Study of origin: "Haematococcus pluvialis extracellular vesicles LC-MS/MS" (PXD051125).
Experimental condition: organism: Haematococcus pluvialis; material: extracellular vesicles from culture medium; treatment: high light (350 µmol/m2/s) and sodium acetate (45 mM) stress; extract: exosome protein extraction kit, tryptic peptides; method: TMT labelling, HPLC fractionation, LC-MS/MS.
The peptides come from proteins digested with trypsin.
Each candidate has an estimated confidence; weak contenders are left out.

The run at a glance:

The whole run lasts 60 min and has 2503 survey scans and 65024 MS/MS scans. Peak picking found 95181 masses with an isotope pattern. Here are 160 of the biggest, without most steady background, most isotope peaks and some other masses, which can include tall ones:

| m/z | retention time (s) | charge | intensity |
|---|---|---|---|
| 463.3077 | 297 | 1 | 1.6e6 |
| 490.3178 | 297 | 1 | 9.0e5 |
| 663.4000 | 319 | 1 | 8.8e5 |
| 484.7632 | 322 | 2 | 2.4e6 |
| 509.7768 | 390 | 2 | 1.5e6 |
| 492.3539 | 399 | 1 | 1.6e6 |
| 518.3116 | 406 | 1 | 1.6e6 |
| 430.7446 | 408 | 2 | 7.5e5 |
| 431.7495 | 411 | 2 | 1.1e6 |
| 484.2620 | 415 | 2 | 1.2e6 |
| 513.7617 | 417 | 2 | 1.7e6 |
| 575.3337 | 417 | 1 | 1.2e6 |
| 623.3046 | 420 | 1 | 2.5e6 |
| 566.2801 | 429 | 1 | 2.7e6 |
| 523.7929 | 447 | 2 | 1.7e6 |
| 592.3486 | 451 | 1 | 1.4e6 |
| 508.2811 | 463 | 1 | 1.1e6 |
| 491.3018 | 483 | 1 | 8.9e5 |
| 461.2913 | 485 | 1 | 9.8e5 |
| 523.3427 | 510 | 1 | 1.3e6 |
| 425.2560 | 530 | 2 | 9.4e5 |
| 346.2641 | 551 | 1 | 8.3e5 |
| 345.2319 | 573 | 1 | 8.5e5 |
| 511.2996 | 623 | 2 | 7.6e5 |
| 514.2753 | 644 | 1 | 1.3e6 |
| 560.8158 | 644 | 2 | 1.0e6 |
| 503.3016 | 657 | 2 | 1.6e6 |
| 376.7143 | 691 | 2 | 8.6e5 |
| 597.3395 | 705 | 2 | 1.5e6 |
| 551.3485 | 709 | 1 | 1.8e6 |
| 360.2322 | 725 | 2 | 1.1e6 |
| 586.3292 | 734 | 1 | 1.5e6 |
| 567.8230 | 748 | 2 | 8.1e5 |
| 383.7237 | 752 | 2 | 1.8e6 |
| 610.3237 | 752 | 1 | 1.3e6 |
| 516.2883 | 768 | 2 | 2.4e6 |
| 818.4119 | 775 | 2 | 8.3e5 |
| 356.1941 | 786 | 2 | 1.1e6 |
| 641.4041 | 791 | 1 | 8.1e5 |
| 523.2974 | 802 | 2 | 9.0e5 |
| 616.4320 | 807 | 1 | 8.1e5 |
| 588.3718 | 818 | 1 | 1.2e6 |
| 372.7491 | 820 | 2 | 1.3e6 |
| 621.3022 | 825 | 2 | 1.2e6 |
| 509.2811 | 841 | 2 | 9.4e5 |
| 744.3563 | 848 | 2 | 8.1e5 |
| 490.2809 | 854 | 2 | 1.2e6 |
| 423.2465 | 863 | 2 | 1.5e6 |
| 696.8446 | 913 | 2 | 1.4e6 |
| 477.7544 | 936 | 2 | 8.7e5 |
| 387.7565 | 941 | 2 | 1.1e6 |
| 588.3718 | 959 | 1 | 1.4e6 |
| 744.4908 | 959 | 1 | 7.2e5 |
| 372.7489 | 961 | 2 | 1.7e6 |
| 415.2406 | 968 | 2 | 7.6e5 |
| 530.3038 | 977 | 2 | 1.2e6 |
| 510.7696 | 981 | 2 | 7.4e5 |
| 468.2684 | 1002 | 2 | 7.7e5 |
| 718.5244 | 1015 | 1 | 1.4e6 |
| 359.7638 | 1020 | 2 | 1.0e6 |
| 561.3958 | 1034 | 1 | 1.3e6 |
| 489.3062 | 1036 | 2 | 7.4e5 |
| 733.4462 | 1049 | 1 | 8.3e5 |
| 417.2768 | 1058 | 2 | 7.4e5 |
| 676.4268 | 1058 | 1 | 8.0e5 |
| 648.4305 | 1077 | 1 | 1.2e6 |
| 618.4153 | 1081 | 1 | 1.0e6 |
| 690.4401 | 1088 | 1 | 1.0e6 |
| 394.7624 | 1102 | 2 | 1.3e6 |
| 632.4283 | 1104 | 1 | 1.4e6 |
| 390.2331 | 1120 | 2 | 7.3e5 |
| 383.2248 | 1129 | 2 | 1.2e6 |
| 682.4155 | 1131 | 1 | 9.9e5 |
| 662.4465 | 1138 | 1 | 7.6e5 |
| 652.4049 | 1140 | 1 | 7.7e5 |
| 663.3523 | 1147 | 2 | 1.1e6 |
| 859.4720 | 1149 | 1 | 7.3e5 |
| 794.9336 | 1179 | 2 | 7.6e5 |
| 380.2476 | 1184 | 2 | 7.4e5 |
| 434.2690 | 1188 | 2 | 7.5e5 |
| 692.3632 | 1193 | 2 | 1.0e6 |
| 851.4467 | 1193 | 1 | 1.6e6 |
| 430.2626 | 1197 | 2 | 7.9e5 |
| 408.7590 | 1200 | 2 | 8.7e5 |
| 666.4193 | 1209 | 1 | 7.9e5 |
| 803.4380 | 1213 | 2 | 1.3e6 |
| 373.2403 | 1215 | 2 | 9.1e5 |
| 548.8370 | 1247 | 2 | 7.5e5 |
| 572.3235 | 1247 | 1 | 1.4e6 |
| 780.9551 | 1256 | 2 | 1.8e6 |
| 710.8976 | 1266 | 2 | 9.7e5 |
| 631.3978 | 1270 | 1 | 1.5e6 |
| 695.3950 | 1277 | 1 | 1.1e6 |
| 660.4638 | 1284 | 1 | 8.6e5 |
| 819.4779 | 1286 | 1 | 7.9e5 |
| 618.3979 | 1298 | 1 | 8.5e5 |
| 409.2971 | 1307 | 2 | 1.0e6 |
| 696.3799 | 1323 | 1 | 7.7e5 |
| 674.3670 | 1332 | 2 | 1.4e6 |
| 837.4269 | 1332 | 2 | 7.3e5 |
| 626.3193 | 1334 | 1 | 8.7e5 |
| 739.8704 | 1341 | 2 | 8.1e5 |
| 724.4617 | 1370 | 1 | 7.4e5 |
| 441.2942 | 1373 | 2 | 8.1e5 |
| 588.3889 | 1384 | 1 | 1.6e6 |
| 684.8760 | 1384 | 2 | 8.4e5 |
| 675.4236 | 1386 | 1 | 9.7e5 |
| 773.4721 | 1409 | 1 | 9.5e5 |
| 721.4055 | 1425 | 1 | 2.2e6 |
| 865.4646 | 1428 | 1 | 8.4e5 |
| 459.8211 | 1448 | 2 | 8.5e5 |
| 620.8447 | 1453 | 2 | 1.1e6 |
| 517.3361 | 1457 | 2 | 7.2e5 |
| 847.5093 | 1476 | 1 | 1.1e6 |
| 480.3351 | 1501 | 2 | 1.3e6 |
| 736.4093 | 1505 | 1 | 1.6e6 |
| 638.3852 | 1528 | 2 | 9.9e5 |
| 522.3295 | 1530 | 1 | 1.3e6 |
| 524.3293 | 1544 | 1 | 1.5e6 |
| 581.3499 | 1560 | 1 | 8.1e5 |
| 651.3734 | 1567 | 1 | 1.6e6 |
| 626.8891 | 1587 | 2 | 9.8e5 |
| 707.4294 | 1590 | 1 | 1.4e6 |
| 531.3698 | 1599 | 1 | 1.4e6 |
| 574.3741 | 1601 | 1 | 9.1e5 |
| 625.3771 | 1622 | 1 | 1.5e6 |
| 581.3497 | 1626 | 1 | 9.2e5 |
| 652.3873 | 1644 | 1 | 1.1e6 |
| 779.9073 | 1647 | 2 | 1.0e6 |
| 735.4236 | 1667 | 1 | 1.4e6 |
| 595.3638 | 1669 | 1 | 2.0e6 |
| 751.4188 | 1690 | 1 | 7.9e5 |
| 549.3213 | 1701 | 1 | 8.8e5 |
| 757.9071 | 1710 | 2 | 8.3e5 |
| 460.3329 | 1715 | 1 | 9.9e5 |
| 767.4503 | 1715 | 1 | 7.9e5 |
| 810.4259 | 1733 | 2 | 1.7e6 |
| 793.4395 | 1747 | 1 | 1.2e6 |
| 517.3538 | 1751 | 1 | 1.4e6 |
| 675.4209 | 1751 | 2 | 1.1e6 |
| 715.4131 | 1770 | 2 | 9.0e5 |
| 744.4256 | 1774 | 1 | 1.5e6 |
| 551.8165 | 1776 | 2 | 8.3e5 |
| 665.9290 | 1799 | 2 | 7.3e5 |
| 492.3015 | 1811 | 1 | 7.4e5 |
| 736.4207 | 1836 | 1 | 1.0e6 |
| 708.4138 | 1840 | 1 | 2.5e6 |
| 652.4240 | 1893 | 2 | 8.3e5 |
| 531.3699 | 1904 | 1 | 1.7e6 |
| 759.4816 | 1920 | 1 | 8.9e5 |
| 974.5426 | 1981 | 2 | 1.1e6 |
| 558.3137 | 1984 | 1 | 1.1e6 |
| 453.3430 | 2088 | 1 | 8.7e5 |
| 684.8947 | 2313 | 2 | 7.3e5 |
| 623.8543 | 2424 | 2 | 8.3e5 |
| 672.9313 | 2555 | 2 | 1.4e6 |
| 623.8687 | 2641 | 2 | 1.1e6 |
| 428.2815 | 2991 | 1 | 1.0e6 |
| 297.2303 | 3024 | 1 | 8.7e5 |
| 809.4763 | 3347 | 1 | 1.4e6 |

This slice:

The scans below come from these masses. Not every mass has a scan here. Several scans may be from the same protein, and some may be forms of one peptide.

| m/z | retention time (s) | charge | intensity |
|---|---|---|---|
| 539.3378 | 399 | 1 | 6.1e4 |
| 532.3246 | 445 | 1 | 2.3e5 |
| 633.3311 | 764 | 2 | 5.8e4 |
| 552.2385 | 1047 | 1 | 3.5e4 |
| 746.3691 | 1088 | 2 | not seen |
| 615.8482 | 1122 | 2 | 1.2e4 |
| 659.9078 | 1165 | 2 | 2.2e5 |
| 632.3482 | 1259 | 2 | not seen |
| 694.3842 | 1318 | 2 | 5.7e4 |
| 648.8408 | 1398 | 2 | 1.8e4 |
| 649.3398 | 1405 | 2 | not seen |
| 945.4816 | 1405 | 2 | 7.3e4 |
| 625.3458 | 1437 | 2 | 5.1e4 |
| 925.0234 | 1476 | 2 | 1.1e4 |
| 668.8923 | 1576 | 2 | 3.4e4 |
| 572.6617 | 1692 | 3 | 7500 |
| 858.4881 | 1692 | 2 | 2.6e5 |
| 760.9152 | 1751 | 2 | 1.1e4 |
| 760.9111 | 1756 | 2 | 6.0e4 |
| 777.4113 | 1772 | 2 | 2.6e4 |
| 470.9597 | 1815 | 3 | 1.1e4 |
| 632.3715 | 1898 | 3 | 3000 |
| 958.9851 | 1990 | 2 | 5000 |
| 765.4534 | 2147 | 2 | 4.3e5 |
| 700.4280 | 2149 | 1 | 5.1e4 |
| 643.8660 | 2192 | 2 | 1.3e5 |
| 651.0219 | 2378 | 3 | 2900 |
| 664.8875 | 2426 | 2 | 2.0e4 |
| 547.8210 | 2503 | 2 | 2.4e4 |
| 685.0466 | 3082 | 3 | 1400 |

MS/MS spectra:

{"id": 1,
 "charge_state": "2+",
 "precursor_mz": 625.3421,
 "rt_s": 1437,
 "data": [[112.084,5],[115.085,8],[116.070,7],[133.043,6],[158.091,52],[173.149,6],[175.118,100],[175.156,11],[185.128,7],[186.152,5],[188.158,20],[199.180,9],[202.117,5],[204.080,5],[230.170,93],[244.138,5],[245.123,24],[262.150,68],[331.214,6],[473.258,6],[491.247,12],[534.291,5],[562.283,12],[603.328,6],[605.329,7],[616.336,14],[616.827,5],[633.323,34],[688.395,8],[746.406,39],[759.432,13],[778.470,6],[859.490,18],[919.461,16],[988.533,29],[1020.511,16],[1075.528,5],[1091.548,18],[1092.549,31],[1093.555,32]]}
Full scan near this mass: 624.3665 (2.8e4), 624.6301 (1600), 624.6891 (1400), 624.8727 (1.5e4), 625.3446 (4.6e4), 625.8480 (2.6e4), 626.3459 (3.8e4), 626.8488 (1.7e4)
Call: [TMT6plex]-TC[Carbamidomethyl]AAILESR, near certain
Matched peaks:
175.118: y1
262.150: y2
688.395: y6
759.432: y7
919.461: y8
331.214: b1
491.247: b2
562.283: b3
633.323: b4
746.406: b5
859.490: b6
988.533: b7
158.091: y1-NH3
244.138: y2-H2O
245.123: y2-NH3
534.291: a3
605.329: a4
616.336: prec-H2O++
616.827: prec-NH3++
185.128: int(AI)
133.043: imm C(cam)
230.170: whole tag

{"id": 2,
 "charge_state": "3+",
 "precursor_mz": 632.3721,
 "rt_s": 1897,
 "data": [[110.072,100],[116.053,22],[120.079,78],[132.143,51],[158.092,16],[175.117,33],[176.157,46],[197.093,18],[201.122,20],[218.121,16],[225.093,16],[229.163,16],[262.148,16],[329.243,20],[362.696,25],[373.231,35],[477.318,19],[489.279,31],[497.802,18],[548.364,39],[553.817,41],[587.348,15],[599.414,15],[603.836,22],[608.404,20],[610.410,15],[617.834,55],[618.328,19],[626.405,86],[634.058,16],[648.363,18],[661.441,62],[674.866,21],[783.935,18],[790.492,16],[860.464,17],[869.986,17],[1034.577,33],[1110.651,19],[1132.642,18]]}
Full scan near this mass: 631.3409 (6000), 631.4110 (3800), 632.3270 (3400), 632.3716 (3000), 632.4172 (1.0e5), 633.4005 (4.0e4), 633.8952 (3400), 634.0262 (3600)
Call: [TMT6plex]-VLPSHVDQELATK[TMT6plex], near certain
Matched peaks:
477.318: y2
548.364: y3
661.441: y4
790.492: y5
1132.642: y8
783.935: y12++
329.243: b1
626.405: b4
489.279: b7++
617.834: b9++
608.404: b4-H2O
373.231: b5-H2O++
110.072: imm H

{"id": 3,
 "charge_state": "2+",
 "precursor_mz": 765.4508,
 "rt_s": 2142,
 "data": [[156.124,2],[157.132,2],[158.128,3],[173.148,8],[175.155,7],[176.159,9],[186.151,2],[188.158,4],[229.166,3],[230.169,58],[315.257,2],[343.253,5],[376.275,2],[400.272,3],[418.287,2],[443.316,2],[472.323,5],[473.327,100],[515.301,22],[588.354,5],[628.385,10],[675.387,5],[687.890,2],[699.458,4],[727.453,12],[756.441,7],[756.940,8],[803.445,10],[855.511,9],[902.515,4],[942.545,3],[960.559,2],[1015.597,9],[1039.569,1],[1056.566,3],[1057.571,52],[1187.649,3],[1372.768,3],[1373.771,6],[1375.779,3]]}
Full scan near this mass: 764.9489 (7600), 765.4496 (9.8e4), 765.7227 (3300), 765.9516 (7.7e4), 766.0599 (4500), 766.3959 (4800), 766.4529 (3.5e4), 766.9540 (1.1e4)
Call: [TMT6plex]-LGDLVQSDPK[TMT6plex], near certain
Matched peaks:
376.275: y1
473.327: y2
588.354: y3
675.387: y4
803.445: y5
902.515: y6
1015.597: y7
1187.649: y9
343.253: b1
400.272: b2
515.301: b3
628.385: b4
727.453: b5
855.511: b6
942.545: b7
1057.571: b8
1039.569: b8-H2O
315.257: a1
699.458: a5
756.441: prec-H2O++
756.940: prec-NH3++
230.169: whole tag

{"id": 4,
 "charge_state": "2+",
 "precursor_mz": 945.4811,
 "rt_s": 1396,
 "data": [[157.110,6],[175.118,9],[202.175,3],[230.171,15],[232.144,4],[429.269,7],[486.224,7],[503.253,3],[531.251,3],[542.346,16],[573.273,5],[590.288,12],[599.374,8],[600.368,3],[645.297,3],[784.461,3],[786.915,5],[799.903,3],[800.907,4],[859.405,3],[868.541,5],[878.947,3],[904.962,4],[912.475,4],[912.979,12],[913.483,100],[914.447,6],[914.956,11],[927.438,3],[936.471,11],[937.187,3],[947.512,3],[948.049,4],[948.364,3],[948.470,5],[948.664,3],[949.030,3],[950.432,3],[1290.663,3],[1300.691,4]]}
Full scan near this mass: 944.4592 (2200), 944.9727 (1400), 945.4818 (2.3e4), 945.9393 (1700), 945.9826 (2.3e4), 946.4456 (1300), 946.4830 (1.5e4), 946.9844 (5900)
Call: [TMT6plex]-QALGPSLM[Oxidation]QESPSSGR, very likely
Matched peaks:
175.118: y1
232.144: y2
503.253: y5
590.288: y6
429.269: b2
542.346: b3
599.374: b4
1300.691: b10
157.110: y1-H2O
486.224: y5-NH3
573.273: y6-NH3
913.483: prec-CH4SO++
936.471: prec-H2O++
230.171: whole tag

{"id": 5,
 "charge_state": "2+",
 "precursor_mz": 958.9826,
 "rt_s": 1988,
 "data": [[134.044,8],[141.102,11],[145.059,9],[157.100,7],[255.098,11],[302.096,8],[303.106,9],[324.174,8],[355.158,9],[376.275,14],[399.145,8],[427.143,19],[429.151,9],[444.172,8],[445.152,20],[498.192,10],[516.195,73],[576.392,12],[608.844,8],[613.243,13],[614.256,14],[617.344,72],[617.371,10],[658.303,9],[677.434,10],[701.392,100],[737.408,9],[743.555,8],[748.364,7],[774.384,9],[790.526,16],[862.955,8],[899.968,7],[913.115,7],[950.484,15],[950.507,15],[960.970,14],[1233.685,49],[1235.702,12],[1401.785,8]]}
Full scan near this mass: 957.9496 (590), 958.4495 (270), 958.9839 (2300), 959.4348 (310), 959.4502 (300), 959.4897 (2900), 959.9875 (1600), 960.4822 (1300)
Call: [Acetyl]-TEGDAPAPGSSDITSIK[TMT6plex], near certain
Matched peaks:
376.275: y1
576.392: y3
677.434: y4
790.526: y5
1233.685: y10
617.344: y10++
1401.785: y12
701.392: y12++
445.152: b4
516.195: b5
613.243: b6
608.844: y10-NH3++
255.098: b2-H2O
427.143: b4-H2O
498.192: b5-H2O
950.484: prec-NH3++
145.059: int(GS)
302.096: int(EGD)
355.158: int(DAPA)
444.172: int(PGSSD)

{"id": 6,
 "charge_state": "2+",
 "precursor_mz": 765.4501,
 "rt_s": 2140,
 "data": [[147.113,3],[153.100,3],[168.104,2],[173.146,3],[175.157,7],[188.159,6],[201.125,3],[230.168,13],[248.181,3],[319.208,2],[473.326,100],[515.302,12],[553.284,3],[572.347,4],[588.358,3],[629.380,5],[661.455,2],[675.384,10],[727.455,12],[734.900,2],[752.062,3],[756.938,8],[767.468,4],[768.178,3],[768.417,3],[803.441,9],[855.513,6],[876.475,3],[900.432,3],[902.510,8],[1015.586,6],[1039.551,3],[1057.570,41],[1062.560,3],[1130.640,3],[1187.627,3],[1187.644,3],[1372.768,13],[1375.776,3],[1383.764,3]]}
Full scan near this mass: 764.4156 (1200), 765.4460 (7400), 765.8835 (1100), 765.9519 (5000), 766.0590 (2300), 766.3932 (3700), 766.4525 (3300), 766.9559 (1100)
Same precursor as scan 3 and at about the same time. The peaks in common include scan 3's b8, y2, y3, y4, y5, y6, y7 and y9.
Call: [TMT6plex]-LGDLVQSDPK[TMT6plex], near certain
Matched peaks:
473.326: y2
588.358: y3
675.384: y4
803.441: y5
902.510: y6
1015.586: y7
1130.640: y8
1187.644: y9
515.302: b3
727.455: b5
855.513: b6
1057.570: b8
1039.551: b8-H2O
756.938: prec-NH3++
230.168: whole tag

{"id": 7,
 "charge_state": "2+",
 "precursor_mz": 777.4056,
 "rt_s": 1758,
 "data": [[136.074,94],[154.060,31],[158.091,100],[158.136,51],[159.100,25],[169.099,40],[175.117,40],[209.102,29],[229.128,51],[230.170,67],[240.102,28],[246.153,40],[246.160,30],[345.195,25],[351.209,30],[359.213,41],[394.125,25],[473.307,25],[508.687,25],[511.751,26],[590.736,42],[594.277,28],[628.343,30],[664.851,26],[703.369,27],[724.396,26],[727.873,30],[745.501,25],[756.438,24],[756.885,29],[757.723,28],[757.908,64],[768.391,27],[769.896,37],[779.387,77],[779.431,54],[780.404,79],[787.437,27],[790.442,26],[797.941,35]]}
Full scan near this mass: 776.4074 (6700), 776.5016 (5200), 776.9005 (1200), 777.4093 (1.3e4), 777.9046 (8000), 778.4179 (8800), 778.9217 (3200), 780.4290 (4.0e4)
Call: [TMT6plex]-ELTSQIYDEAR, very likely
Matched peaks:
175.117: y1
246.153: y2
359.213: b1
158.091: y1-NH3
229.128: y2-NH3
768.391: prec-H2O++
136.074: imm Y
230.170: whole tag

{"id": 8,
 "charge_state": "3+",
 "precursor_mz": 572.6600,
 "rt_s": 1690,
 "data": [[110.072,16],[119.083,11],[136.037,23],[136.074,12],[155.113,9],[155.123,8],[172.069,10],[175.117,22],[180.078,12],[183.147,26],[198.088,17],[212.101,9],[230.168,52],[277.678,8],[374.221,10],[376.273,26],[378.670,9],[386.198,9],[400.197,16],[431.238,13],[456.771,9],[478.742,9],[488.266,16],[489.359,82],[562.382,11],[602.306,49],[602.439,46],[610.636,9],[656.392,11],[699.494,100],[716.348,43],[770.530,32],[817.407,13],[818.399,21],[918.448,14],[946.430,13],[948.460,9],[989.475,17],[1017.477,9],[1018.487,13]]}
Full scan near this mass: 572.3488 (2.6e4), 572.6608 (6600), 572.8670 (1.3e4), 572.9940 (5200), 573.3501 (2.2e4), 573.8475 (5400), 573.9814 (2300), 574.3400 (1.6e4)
Call: [TMT6plex]-SGGGNNTEAPLLK[TMT6plex], near certain
Matched peaks:
376.273: y1
489.359: y2
602.439: y3
699.494: y4
770.530: y5
374.221: b2
431.238: b3
488.266: b4
602.306: b5
716.348: b6
817.407: b7
946.430: b8
1017.477: b9
918.448: a8
989.475: a9
172.069: int(GN)
230.168: whole tag

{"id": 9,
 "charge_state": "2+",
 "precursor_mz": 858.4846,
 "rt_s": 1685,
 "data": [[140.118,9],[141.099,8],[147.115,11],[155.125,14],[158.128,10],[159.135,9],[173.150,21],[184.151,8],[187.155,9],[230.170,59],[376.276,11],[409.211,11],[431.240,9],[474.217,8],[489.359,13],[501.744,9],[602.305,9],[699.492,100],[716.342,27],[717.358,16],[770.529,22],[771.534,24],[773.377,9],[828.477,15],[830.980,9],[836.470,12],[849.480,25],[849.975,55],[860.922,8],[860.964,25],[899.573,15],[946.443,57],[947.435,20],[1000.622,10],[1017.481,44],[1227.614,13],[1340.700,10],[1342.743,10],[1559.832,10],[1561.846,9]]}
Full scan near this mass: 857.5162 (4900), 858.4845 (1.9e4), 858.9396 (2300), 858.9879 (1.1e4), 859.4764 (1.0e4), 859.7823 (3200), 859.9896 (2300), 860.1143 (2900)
The same neutral mass as scan 8, in a different charge state and at about the same time. Recurring here: scan 8's b5, b6, b8, b9, y1, y2, y4 and y5.
Call: [TMT6plex]-SGGGNNTEAPLLK[TMT6plex], near certain
Matched peaks:
376.276: y1
489.359: y2
699.492: y4
770.529: y5
899.573: y6
1000.622: y7
1342.743: y11
431.240: b3
602.305: b5
716.342: b6
946.443: b8
1017.481: b9
1227.614: b11
1340.700: b12
849.480: prec-H2O++
849.975: prec-NH3++
230.170: whole tag

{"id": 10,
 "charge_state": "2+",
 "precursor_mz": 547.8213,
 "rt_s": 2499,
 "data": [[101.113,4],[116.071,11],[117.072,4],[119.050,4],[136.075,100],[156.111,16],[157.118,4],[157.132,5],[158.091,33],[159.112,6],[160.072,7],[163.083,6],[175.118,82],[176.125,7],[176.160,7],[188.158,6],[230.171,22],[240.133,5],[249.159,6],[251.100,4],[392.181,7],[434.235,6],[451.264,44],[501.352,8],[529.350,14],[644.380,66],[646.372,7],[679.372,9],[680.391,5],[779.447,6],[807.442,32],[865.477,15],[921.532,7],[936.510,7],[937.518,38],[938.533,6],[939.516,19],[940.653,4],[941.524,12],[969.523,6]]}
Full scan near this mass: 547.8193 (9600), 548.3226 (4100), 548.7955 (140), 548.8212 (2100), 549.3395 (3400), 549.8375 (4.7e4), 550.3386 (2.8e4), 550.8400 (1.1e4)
Call: [TMT6plex]-SVLDYLR, very likely
Matched peaks:
175.118: y1
451.264: y3
679.372: y5
529.350: b3
644.380: b4
807.442: b5
158.091: y1-NH3
434.235: y3-NH3
501.352: a3
779.447: a5
392.181: int(LDY)
136.075: imm Y
230.171: whole tag

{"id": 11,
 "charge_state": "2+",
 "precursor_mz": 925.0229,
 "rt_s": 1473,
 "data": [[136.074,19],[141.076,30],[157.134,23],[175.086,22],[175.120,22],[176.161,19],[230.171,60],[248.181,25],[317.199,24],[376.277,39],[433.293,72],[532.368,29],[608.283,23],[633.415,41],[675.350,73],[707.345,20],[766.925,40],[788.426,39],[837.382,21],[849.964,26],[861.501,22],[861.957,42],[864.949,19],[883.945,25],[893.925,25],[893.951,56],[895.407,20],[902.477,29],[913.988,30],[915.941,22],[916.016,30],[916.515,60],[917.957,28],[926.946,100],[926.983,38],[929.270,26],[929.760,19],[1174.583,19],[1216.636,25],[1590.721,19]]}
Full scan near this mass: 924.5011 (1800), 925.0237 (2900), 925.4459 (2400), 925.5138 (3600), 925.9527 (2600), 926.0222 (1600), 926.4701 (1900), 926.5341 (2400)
Call: [TMT6plex]-SQTEINSVQTVGK[TMT6plex], near certain
Matched peaks:
376.277: y1
433.293: y2
532.368: y3
633.415: y4
766.925: y12++
317.199: b1
675.350: b4
788.426: b5
902.477: b6
1216.636: b9
916.016: prec-H2O++
916.515: prec-NH3++
230.171: whole tag

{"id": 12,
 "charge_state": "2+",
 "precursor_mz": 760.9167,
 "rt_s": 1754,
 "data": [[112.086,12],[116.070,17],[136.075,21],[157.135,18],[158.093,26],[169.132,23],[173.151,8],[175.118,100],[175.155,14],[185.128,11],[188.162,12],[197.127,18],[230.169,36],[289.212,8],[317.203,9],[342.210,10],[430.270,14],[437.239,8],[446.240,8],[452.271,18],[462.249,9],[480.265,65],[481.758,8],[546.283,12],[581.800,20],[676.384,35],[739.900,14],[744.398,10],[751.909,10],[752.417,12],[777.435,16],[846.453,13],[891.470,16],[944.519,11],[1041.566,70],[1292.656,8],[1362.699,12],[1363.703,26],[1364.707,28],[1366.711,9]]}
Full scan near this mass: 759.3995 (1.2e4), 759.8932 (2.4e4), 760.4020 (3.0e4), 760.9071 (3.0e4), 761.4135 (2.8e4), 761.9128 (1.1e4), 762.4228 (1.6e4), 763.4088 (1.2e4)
Call: [TMT6plex]-SYPVTNAEAALR, near certain
Matched peaks:
175.118: y1
430.270: y4
744.398: y7
944.519: y9
1041.566: y10
317.203: b1
480.265: b2
676.384: b4
777.435: b5
891.470: b6
158.093: y1-NH3
342.210: y3-NH3
462.249: b2-H2O
289.212: a1
452.271: a2
751.909: prec-H2O++
752.417: prec-NH3++
157.135: int(AL-CO)
169.132: int(PV-CO)
185.128: int(AL)
197.127: int(PV)
112.086: imm R-NH3
136.075: imm Y
230.169: whole tag

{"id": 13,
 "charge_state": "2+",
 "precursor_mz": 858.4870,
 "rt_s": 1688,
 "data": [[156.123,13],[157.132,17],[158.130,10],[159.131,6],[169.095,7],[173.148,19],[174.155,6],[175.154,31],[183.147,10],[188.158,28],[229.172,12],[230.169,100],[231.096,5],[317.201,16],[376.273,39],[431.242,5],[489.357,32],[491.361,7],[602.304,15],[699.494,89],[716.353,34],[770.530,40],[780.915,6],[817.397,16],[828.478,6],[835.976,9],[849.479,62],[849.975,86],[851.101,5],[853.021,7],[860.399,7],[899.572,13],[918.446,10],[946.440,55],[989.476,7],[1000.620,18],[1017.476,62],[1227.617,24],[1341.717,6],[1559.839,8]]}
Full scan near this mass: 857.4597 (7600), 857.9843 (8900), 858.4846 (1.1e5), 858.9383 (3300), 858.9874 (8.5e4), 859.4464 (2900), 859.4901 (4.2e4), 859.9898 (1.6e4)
The same neutral mass as scan 8, in a different charge state and at about the same time. The peaks in common include that scan's b6, b7, b8, b9, y1, y2, y4 and y5.
Call: [TMT6plex]-SGGGNNTEAPLLK[TMT6plex], near certain
Matched peaks:
376.273: y1
489.357: y2
699.494: y4
770.530: y5
899.572: y6
1000.620: y7
317.201: b1
431.242: b3
602.304: b5
716.353: b6
817.397: b7
946.440: b8
1017.476: b9
1227.617: b11
918.446: a8
989.476: a9
849.479: prec-H2O++
849.975: prec-NH3++
169.095: int(AP)
231.096: int(TE)
230.169: whole tag

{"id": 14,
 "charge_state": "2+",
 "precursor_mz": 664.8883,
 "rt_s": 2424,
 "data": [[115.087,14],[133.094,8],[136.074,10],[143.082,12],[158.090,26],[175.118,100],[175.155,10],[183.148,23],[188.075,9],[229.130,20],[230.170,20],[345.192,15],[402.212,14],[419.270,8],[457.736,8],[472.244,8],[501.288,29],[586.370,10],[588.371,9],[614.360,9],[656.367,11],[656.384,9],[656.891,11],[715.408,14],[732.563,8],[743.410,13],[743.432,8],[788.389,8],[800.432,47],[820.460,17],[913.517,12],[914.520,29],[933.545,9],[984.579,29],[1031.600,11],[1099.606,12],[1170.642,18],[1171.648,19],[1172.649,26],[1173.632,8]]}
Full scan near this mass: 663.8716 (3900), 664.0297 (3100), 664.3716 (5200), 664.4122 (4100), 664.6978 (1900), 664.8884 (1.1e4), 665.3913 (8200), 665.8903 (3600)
Call: [TMT6plex]-DGVLEGLVAAR, near certain
Matched peaks:
175.118: y1
586.370: y6
715.408: y7
984.579: y10
345.192: b1
402.212: b2
501.288: b3
743.410: b5
800.432: b6
913.517: b7
158.090: y1-NH3
229.130: y2-NH3
115.087: int(AA-CO)
143.082: int(AA)
230.170: whole tag

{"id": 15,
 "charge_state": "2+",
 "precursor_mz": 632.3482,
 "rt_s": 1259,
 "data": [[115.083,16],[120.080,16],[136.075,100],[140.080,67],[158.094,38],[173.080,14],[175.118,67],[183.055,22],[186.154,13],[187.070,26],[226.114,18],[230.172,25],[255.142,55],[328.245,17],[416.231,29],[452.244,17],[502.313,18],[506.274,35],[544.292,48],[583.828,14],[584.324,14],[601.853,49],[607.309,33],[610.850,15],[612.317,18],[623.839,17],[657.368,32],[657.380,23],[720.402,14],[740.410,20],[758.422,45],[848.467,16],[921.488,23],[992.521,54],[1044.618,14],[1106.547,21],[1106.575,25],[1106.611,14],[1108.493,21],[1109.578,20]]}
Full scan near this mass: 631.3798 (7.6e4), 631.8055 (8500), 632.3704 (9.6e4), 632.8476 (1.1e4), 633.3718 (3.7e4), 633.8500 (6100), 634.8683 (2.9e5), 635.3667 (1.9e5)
Call: [TMT6plex]-ADQITYAPR, near certain
Matched peaks:
175.118: y1
506.274: y4
607.309: y5
720.402: y6
848.467: y7
416.231: b2
544.292: b3
657.380: b4
758.422: b5
921.488: b6
992.521: b7
158.094: y1-NH3
255.142: y2-NH3
740.410: b5-H2O
623.839: prec-NH3++
136.075: imm Y

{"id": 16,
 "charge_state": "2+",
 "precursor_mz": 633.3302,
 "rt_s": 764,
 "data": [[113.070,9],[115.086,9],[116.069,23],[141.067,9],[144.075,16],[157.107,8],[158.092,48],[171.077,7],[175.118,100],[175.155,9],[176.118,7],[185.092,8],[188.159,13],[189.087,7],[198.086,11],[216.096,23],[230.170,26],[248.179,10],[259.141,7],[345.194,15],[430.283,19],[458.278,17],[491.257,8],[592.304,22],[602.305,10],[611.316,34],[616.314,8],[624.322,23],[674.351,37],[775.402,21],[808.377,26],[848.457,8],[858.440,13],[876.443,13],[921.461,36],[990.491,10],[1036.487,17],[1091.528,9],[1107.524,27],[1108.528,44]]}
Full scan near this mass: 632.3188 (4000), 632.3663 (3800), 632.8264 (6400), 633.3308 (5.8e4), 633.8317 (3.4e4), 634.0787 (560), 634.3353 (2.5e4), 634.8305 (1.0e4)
Call: [TMT6plex]-DISETTNTR, near certain
Matched peaks:
175.118: y1
491.257: y4
592.304: y5
808.377: y7
921.461: y8
345.194: b1
458.278: b2
674.351: b4
775.402: b5
876.443: b6
990.491: b7
1091.528: b8
157.107: y1-H2O
158.092: y1-NH3
259.141: y2-NH3
858.440: b6-H2O
430.283: a2
848.457: a6
624.322: prec-H2O++
198.086: int(TN-H2O)
216.096: int(TN)
230.170: whole tag

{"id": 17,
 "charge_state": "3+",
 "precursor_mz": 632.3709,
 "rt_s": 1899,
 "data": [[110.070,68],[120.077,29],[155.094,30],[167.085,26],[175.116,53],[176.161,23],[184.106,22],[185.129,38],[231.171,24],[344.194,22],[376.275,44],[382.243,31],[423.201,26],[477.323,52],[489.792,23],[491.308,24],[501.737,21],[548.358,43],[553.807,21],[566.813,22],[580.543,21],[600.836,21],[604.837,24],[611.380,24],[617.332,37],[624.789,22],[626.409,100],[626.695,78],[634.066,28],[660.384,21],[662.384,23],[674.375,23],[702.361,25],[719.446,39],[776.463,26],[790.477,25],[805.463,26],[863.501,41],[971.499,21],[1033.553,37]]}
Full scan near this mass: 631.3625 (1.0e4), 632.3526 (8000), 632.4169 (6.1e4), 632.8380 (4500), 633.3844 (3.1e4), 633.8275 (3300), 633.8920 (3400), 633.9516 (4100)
Same precursor as scan 2 and at about the same time. The peaks in common include scan 2's b4, y2, y3 and y5.
Call: [TMT6plex]-VLPSHVDQELATK[TMT6plex], near certain
Matched peaks:
376.275: y1
477.323: y2
548.358: y3
790.477: y5
1033.553: y7
626.409: b4
382.243: b5++
674.375: b10++
626.695: prec-NH3+++
110.070: imm H

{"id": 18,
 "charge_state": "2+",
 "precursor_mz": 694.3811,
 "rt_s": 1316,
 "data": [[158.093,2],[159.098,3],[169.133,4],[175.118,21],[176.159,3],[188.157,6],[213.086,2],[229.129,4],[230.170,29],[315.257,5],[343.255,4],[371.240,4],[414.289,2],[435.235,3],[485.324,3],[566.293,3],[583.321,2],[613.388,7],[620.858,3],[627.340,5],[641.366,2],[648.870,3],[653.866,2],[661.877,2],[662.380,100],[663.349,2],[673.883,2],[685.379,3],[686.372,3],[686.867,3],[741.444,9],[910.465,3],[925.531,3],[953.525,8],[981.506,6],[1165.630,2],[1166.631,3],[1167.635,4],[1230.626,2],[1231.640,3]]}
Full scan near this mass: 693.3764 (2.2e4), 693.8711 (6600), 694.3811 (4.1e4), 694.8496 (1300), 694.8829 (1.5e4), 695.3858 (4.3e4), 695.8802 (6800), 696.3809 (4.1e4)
Call: [TMT6plex]-LAAQQPDM[Oxidation]LR, near certain
Matched peaks:
175.118: y1
435.235: y3
343.255: b1
414.289: b2
485.324: b3
613.388: b4
741.444: b5
953.525: b7
158.093: y1-NH3
371.240: y3-CH4SO
583.321: y5-CH4SO
981.506: y9-CH4SO
315.257: a1
925.531: a7
662.380: prec-CH4SO++
685.379: prec-H2O++
230.170: whole tag

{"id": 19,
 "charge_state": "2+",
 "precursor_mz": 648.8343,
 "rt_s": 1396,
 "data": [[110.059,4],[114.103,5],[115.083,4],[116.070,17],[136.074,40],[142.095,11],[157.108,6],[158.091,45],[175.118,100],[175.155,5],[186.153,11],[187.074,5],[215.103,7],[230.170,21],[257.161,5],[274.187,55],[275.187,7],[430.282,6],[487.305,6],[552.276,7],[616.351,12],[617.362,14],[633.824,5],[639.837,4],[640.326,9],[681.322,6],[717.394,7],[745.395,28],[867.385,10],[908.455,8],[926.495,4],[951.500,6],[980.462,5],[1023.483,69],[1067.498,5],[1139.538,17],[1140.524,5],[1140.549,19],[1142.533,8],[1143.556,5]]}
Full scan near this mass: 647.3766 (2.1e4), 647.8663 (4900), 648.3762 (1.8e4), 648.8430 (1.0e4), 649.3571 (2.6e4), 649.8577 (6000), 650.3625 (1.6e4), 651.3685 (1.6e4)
Call: [TMT6plex]-SLGEEYDVR, near certain
Matched peaks:
175.118: y1
274.187: y2
552.276: y4
681.322: y5
867.385: y7
980.462: y8
430.282: b2
487.305: b3
616.351: b4
745.395: b5
908.455: b6
1023.483: b7
157.108: y1-H2O
158.091: y1-NH3
257.161: y2-NH3
717.394: a5
639.837: prec-H2O++
640.326: prec-NH3++
215.103: int(DV)
136.074: imm Y
230.170: whole tag

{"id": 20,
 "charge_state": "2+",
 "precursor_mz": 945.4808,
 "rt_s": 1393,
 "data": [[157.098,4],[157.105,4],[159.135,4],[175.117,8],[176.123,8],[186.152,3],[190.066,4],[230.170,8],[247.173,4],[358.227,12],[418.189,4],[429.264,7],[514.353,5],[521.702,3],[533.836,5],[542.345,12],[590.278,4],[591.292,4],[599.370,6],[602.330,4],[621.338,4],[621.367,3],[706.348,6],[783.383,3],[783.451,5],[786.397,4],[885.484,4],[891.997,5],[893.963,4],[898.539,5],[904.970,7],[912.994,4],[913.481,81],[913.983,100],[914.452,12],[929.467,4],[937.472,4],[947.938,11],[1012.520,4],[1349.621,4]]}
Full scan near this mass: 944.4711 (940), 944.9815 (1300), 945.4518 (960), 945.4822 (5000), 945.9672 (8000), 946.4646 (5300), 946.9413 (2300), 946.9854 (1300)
The same precursor as scan 4 and at about the same time. Recurring here: that scan's b2, b3, b4, y1 and y6.
Call: [TMT6plex]-QALGPSLM[Oxidation]QESPSSGR, very likely
Matched peaks:
175.117: y1
590.278: y6
358.227: b1
429.264: b2
542.345: b3
599.370: b4
783.451: b6
514.353: a3
913.481: prec-CH4SO++
230.170: whole tag
913.983: prec-CH4SO++ 13C

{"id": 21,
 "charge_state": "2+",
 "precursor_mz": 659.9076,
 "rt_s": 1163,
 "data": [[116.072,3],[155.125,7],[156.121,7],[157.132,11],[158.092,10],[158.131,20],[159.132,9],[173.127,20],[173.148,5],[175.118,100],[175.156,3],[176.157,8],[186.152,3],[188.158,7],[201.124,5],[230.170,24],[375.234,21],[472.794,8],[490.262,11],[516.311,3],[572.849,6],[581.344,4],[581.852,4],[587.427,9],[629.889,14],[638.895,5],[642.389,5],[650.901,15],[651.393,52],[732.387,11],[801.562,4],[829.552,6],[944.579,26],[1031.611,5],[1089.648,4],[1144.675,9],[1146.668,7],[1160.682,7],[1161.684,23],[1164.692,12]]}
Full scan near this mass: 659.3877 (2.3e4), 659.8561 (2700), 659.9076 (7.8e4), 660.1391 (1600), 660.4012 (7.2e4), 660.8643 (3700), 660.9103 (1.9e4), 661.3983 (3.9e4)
Call: [TMT6plex]-K[TMT6plex]LEDSIR, toss-up
Matched peaks:
175.118: y1
375.234: y3
490.262: y4
732.387: y6
587.427: b1
829.552: b3
944.579: b4
472.794: b4++
1031.611: b5
516.311: b5++
572.849: b6++
158.092: y1-NH3
801.562: a3
650.901: prec-H2O++
651.393: prec-NH3++
173.127: int(SI-CO)
201.124: int(SI)
230.170: whole tag

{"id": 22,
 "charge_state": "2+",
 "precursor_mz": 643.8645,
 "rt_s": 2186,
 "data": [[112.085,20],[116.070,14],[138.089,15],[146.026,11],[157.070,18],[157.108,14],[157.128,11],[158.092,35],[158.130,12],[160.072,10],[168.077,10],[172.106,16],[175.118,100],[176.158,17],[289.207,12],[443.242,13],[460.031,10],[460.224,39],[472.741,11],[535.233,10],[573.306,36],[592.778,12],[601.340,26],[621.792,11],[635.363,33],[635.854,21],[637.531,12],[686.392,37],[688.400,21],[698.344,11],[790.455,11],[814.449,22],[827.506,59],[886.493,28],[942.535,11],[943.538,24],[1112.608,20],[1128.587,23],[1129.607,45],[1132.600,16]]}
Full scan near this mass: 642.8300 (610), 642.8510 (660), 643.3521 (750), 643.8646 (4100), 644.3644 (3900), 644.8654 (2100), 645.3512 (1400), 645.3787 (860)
Call: [TMT6plex]-DDLIQALNR, near certain
Matched peaks:
175.118: y1
601.340: y5
827.506: y7
942.535: y8
460.224: b2
573.306: b3
686.392: b4
814.449: b5
1112.608: b8
157.108: y1-H2O
158.092: y1-NH3
112.085: imm R-NH3

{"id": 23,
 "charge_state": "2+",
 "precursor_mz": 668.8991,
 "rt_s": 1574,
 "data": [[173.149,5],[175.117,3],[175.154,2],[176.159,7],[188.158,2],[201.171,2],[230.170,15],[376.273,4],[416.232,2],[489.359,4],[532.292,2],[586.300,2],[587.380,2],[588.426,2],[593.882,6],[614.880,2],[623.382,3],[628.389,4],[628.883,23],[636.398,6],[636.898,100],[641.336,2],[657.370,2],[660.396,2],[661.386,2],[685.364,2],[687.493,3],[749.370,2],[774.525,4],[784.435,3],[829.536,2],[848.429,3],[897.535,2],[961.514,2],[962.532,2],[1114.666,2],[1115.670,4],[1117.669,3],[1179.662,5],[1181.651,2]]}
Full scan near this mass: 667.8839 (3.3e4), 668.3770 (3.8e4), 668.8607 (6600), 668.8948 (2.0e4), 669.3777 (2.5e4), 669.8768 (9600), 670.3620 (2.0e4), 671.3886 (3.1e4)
Call: [TMT6plex]-GEM[Oxidation]SVVLK[TMT6plex], very likely
Matched peaks:
376.273: y1
489.359: y2
588.426: y3
687.493: y4
774.525: y5
416.232: b2
749.370: b5
848.429: b6
961.514: b7
586.300: b4-CH4SO
685.364: b5-CH4SO
784.435: b6-CH4SO
636.898: prec-CH4SO++
230.170: whole tag

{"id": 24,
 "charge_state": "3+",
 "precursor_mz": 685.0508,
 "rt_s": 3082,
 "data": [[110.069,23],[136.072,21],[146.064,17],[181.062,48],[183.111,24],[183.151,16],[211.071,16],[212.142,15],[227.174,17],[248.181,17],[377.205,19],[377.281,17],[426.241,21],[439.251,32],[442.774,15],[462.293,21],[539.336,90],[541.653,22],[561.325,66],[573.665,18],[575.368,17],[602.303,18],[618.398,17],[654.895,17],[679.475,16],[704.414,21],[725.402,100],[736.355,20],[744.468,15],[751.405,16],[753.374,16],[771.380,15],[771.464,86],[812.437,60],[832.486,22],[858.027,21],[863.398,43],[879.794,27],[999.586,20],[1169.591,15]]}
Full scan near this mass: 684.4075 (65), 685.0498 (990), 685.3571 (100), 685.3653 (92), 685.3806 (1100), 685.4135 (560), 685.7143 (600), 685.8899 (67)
Call: [TMT6plex]-M[Oxidation]IAPIIDELSGEYK[TMT6plex], near certain
Matched peaks:
539.336: y2
725.402: y4
812.437: y5
1169.591: y8
377.205: b1
561.325: b3
771.464: b5
999.586: b7
462.293: a2
227.174: int(II)

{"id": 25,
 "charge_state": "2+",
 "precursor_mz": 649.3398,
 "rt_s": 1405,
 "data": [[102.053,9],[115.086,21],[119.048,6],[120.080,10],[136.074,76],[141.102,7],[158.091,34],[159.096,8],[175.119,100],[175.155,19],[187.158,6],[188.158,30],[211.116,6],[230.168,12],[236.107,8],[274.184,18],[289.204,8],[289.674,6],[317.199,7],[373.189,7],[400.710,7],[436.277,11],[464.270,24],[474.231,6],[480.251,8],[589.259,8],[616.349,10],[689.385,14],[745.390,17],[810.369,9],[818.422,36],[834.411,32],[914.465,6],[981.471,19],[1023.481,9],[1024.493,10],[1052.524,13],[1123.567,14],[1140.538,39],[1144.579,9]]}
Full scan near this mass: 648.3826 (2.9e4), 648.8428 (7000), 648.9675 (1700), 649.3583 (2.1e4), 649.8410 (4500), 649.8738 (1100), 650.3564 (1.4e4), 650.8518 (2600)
Call: [TMT6plex]-SLGEEYDVR selected as M+1, near certain
Matched peaks:
175.119: y1
274.184: y2
810.369: y6
317.199: b1
616.349: b4
745.390: b5
1023.481: b7
158.091: y1-NH3
289.204: a1
102.053: imm E
136.074: imm Y
230.168: whole tag
1024.493: b7 13C

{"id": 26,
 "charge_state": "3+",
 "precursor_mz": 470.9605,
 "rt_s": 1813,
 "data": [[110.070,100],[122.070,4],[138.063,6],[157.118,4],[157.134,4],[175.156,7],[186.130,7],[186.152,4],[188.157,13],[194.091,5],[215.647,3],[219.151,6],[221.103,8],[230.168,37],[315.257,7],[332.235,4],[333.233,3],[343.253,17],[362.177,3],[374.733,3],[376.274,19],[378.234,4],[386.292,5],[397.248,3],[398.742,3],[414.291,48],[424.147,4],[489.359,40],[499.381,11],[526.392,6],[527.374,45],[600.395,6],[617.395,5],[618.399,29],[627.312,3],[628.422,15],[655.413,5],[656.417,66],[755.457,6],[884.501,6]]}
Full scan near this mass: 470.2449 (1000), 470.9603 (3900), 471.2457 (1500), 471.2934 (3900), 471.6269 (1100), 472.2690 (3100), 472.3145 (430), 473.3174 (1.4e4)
Call: [TMT6plex]-LAIEHELK[TMT6plex], near certain
Matched peaks:
376.274: y1
489.359: y2
618.399: y3
755.457: y4
378.234: y4++
884.501: y5
343.253: b1
414.291: b2
527.374: b3
656.417: b4
600.395: y3-H2O
315.257: a1
386.292: a2
499.381: a3
628.422: a4
110.070: imm H
230.168: whole tag

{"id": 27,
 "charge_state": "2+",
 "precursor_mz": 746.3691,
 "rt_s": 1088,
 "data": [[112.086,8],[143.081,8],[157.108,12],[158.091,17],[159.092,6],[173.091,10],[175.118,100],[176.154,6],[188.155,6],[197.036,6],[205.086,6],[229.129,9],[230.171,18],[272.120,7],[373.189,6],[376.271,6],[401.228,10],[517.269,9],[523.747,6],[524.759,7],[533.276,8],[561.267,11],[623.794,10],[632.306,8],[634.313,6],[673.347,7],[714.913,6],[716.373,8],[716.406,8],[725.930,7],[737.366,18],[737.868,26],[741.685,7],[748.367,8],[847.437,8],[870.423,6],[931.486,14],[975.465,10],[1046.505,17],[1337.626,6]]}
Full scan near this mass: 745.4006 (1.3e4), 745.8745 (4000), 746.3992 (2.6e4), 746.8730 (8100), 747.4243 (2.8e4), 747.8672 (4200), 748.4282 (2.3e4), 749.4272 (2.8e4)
Call: [TMT6plex]-GNC[Carbamidomethyl]AITEAEAAR, near certain
Matched peaks:
175.118: y1
517.269: y5
931.486: y9
401.228: b2
561.267: b3
632.306: b4
975.465: b7
1046.505: b8
157.108: y1-H2O
158.091: y1-NH3
229.129: y2-NH3
533.276: a3
737.366: prec-H2O++
737.868: prec-NH3++
143.081: int(AA)
272.120: int(AEA)
112.086: imm R-NH3

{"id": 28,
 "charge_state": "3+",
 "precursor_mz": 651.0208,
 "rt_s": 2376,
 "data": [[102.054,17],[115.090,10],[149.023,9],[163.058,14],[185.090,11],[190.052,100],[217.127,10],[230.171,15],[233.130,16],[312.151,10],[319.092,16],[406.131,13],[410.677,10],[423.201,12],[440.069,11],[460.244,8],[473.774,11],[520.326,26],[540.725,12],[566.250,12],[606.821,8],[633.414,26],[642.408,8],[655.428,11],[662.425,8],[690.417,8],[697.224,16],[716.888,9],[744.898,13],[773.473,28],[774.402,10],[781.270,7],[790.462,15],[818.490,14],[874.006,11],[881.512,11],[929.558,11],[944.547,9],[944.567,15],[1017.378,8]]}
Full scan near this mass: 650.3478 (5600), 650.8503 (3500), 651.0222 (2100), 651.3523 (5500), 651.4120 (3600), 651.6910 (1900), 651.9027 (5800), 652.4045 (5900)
Call: [Acetyl]-M[Oxidation]ESPFK[TMT6plex]PDVLSGK[TMT6plex], toss-up
Matched peaks:
520.326: y3
633.414: y4
944.567: y7
773.473: y10++
881.512: y12++
190.052: b1
319.092: b2
406.131: b3
642.408: y8-H2O++
185.090: int(SP)
102.054: imm E
230.171: whole tag

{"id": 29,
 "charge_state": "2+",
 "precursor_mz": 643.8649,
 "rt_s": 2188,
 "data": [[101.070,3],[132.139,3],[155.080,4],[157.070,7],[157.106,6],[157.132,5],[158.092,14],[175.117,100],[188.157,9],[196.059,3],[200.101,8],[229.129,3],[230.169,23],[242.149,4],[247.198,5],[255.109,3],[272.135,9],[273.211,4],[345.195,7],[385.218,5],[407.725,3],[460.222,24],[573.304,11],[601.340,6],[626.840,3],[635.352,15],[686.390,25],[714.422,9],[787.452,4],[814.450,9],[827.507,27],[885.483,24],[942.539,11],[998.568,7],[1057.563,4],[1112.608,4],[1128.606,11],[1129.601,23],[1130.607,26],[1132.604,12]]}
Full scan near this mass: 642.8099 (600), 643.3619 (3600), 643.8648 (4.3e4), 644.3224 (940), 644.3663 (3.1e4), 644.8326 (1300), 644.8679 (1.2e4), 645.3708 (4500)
Same precursor as scan 22 and at about the same time. Shared peaks include scan 22's b3, b4, b5, b8, y1, y5, y7 and y8.
Call: [TMT6plex]-DDLIQALNR, near certain
Matched peaks:
175.117: y1
601.340: y5
714.422: y6
827.507: y7
942.539: y8
345.195: b1
460.222: b2
573.304: b3
686.390: b4
814.450: b5
885.483: b6
998.568: b7
1112.608: b8
157.106: y1-H2O
158.092: y1-NH3
272.135: y2-NH3
385.218: y3-NH3
635.352: prec-NH3++
200.101: int(QA)
242.149: int(IQ)
101.070: imm Q
230.169: whole tag

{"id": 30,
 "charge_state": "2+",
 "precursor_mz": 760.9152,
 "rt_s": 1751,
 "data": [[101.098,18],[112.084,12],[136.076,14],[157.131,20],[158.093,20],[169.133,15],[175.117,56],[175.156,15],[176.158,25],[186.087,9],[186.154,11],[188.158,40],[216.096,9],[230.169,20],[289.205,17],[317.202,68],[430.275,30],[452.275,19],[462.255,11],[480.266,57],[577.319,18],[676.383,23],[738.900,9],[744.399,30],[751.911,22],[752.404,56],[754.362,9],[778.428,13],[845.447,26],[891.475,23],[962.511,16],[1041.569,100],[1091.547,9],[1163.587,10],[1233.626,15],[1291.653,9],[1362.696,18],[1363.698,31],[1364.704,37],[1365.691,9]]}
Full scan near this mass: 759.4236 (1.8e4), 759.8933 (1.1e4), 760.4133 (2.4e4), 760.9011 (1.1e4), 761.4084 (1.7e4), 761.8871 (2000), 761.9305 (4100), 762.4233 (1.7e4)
The same precursor as scan 12 and at about the same time. Recurring here: scan 12's b1, b2, b4, b6, y1, y4, y7 and y10.
Call: [TMT6plex]-SYPVTNAEAALR, near certain
Matched peaks:
175.117: y1
430.275: y4
744.399: y7
845.447: y8
1041.569: y10
317.202: b1
480.266: b2
577.319: b3
676.383: b4
891.475: b6
962.511: b7
1091.547: b8
1233.626: b10
158.093: y1-NH3
462.255: b2-H2O
289.205: a1
452.275: a2
751.911: prec-H2O++
752.404: prec-NH3++
186.087: int(NA)
216.096: int(TN)
136.076: imm Y
230.169: whole tag

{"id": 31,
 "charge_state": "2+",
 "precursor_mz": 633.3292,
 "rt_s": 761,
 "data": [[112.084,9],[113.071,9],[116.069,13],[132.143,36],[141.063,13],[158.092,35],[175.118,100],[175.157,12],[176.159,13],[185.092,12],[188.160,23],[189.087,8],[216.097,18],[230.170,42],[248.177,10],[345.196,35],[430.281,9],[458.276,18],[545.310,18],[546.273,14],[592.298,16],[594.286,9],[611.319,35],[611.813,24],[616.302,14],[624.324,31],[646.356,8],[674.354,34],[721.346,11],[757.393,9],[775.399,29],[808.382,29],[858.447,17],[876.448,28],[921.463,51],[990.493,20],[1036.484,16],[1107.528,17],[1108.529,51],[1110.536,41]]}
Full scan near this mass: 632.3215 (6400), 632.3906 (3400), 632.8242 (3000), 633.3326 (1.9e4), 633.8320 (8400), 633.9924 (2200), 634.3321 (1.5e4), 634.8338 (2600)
The same precursor as scan 16 and at about the same time. Shared peaks include scan 16's b4, b5, b6, b7, y1, y5, y7 and y8.
Call: [TMT6plex]-DISETTNTR, near certain
Matched peaks:
175.118: y1
592.298: y5
721.346: y6
808.382: y7
921.463: y8
345.196: b1
458.276: b2
545.310: b3
674.354: b4
775.399: b5
876.448: b6
990.493: b7
158.092: y1-NH3
757.393: b5-H2O
858.447: b6-H2O
430.281: a2
646.356: a4
624.324: prec-H2O++
216.097: int(TN)
230.170: whole tag

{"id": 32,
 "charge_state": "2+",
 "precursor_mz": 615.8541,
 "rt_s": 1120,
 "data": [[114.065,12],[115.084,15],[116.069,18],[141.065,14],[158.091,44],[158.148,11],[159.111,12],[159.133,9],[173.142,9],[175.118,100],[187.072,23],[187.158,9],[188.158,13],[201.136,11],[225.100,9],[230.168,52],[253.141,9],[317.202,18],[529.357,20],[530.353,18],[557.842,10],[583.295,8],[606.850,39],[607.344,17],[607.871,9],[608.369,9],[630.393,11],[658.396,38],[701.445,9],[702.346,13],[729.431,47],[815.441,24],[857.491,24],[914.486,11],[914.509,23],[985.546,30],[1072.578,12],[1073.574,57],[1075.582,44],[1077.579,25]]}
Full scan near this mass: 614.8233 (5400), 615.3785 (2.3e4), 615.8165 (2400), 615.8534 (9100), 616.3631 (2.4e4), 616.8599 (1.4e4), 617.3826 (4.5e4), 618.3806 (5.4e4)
Call: [TMT6plex]-SVLEAQGAAR, near certain
Matched peaks:
175.118: y1
702.346: y7
815.441: y8
317.202: b1
529.357: b3
658.396: b4
729.431: b5
857.491: b6
914.509: b7
985.546: b8
158.091: y1-NH3
606.850: prec-H2O++
607.344: prec-NH3++
230.168: whole tag

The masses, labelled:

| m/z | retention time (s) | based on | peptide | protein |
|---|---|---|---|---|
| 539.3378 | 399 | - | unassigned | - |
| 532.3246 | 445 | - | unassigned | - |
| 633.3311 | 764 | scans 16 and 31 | [TMT6plex]-DISETTNTR | GOLD domain-containing protein (A0A699ZFH5) |
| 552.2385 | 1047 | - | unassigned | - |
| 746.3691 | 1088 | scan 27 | [TMT6plex]-GNC[Carbamidomethyl]AITEAEAAR | LsmAD domain-containing protein (A0A699YHM4) |
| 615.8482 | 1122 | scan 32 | [TMT6plex]-SVLEAQGAAR | Calx-beta domain-containing protein (A0A6A0AA59) |
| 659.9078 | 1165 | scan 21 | [TMT6plex]-K[TMT6plex]LEDSIR (only a guess) | GOLD domain-containing protein (A0A699ZFH5), if the peptide is right |
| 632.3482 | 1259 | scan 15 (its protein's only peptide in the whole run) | [TMT6plex]-ADQITYAPR | Uncharacterized protein (A0A699Z8N9) (rests on one peptide) |
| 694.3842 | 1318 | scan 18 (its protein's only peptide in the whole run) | [TMT6plex]-LAAQQPDM[Oxidation]LR | Selenoprotein O (A0A699YG48) (rests on one peptide) |
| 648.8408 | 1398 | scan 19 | [TMT6plex]-SLGEEYDVR | protein disulfide-isomerase (A0A699ZG49) |
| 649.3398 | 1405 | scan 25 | [TMT6plex]-SLGEEYDVR selected as M+1 | protein disulfide-isomerase (A0A699ZG49) |
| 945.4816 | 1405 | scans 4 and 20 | [TMT6plex]-QALGPSLM[Oxidation]QESPSSGR | Calx-beta domain-containing protein (A0A6A0AA59) |
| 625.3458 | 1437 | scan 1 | [TMT6plex]-TC[Carbamidomethyl]AAILESR | ARID domain-containing protein (A0A699ZER4) |
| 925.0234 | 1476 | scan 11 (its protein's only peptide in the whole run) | [TMT6plex]-SQTEINSVQTVGK[TMT6plex] | Kinesin-like protein (A0A699ZRK6) (rests on one peptide) |
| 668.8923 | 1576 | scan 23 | [TMT6plex]-GEM[Oxidation]SVVLK[TMT6plex] | LsmAD domain-containing protein (A0A699YHM4) |
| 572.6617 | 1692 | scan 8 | [TMT6plex]-SGGGNNTEAPLLK[TMT6plex] | ARID domain-containing protein (A0A699ZER4) |
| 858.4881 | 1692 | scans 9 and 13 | [TMT6plex]-SGGGNNTEAPLLK[TMT6plex] | ARID domain-containing protein (A0A699ZER4) |
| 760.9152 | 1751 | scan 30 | [TMT6plex]-SYPVTNAEAALR | ARID domain-containing protein (A0A699ZER4) |
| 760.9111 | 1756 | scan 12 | [TMT6plex]-SYPVTNAEAALR | ARID domain-containing protein (A0A699ZER4) |
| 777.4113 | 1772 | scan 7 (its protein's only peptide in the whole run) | [TMT6plex]-ELTSQIYDEAR | RNA helicase (A0A699Z5I1) (rests on one peptide) |
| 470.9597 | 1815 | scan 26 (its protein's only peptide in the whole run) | [TMT6plex]-LAIEHELK[TMT6plex] | A1pp-domain-containing protein (A0A699YF04) (rests on one peptide) |
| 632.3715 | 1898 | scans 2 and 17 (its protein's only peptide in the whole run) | [TMT6plex]-VLPSHVDQELATK[TMT6plex] | Nitrate reductase [NADH] (A0A699ZBF8) (rests on one peptide) |
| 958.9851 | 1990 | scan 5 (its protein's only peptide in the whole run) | [Acetyl]-TEGDAPAPGSSDITSIK[TMT6plex] | Kinesin-like protein (A0A699Z0T3) (rests on one peptide) |
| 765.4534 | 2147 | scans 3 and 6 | [TMT6plex]-LGDLVQSDPK[TMT6plex] | protein disulfide-isomerase (A0A699ZG49) |
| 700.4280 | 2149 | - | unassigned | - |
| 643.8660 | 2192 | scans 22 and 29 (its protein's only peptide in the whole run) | [TMT6plex]-DDLIQALNR | CobW C-terminal domain-containing protein (A0A699YW89) (rests on one peptide) |
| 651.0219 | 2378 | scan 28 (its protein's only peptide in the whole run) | [Acetyl]-M[Oxidation]ESPFK[TMT6plex]PDVLSGK[TMT6plex] (only a guess) | Uncharacterized protein (A0A699ZCT5), if the peptide is right (rests on one peptide) |
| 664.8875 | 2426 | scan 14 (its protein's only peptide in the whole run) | [TMT6plex]-DGVLEGLVAAR | Uncharacterized protein (A0A699YS87) (rests on one peptide) |
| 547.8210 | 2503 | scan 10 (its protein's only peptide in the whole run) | [TMT6plex]-SVLDYLR | Vacuolar protein sorting-associated protein 29 (A0A6A0AH07) (rests on one peptide) |
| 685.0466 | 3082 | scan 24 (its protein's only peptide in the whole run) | [TMT6plex]-M[Oxidation]IAPIIDELSGEYK[TMT6plex] | Thioredoxin domain-containing protein (A0A699YXK7) (rests on one peptide) |

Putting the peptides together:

- Scans 1, 8, 9, 12, 13 and 30: 3 peptides of ARID domain-containing protein (HaLaN_10016, A0A699ZER4, Haematococcus lacustris). These scans cover residues 359-367, 503-515 and 770-781 of its 1238 residues.
- Scans 3, 6, 19 and 25: 2 peptides of protein disulfide-isomerase (HaLaN_19065, A0A699ZG49, Haematococcus lacustris). These scans cover residues 71-80 and 97-105 of its 248 residues.
- Scans 4, 20 and 32: 2 peptides of Calx-beta domain-containing protein (HaLaN_28107, A0A6A0AA59, Haematococcus lacustris). These scans cover residues 265-280 and 343-352 of its 905 residues.
- Scans 23 and 27: 2 peptides of LsmAD domain-containing protein (HaLaN_04037, A0A699YHM4, Haematococcus lacustris). These scans cover residues 64-71 and 192-203 of its 685 residues.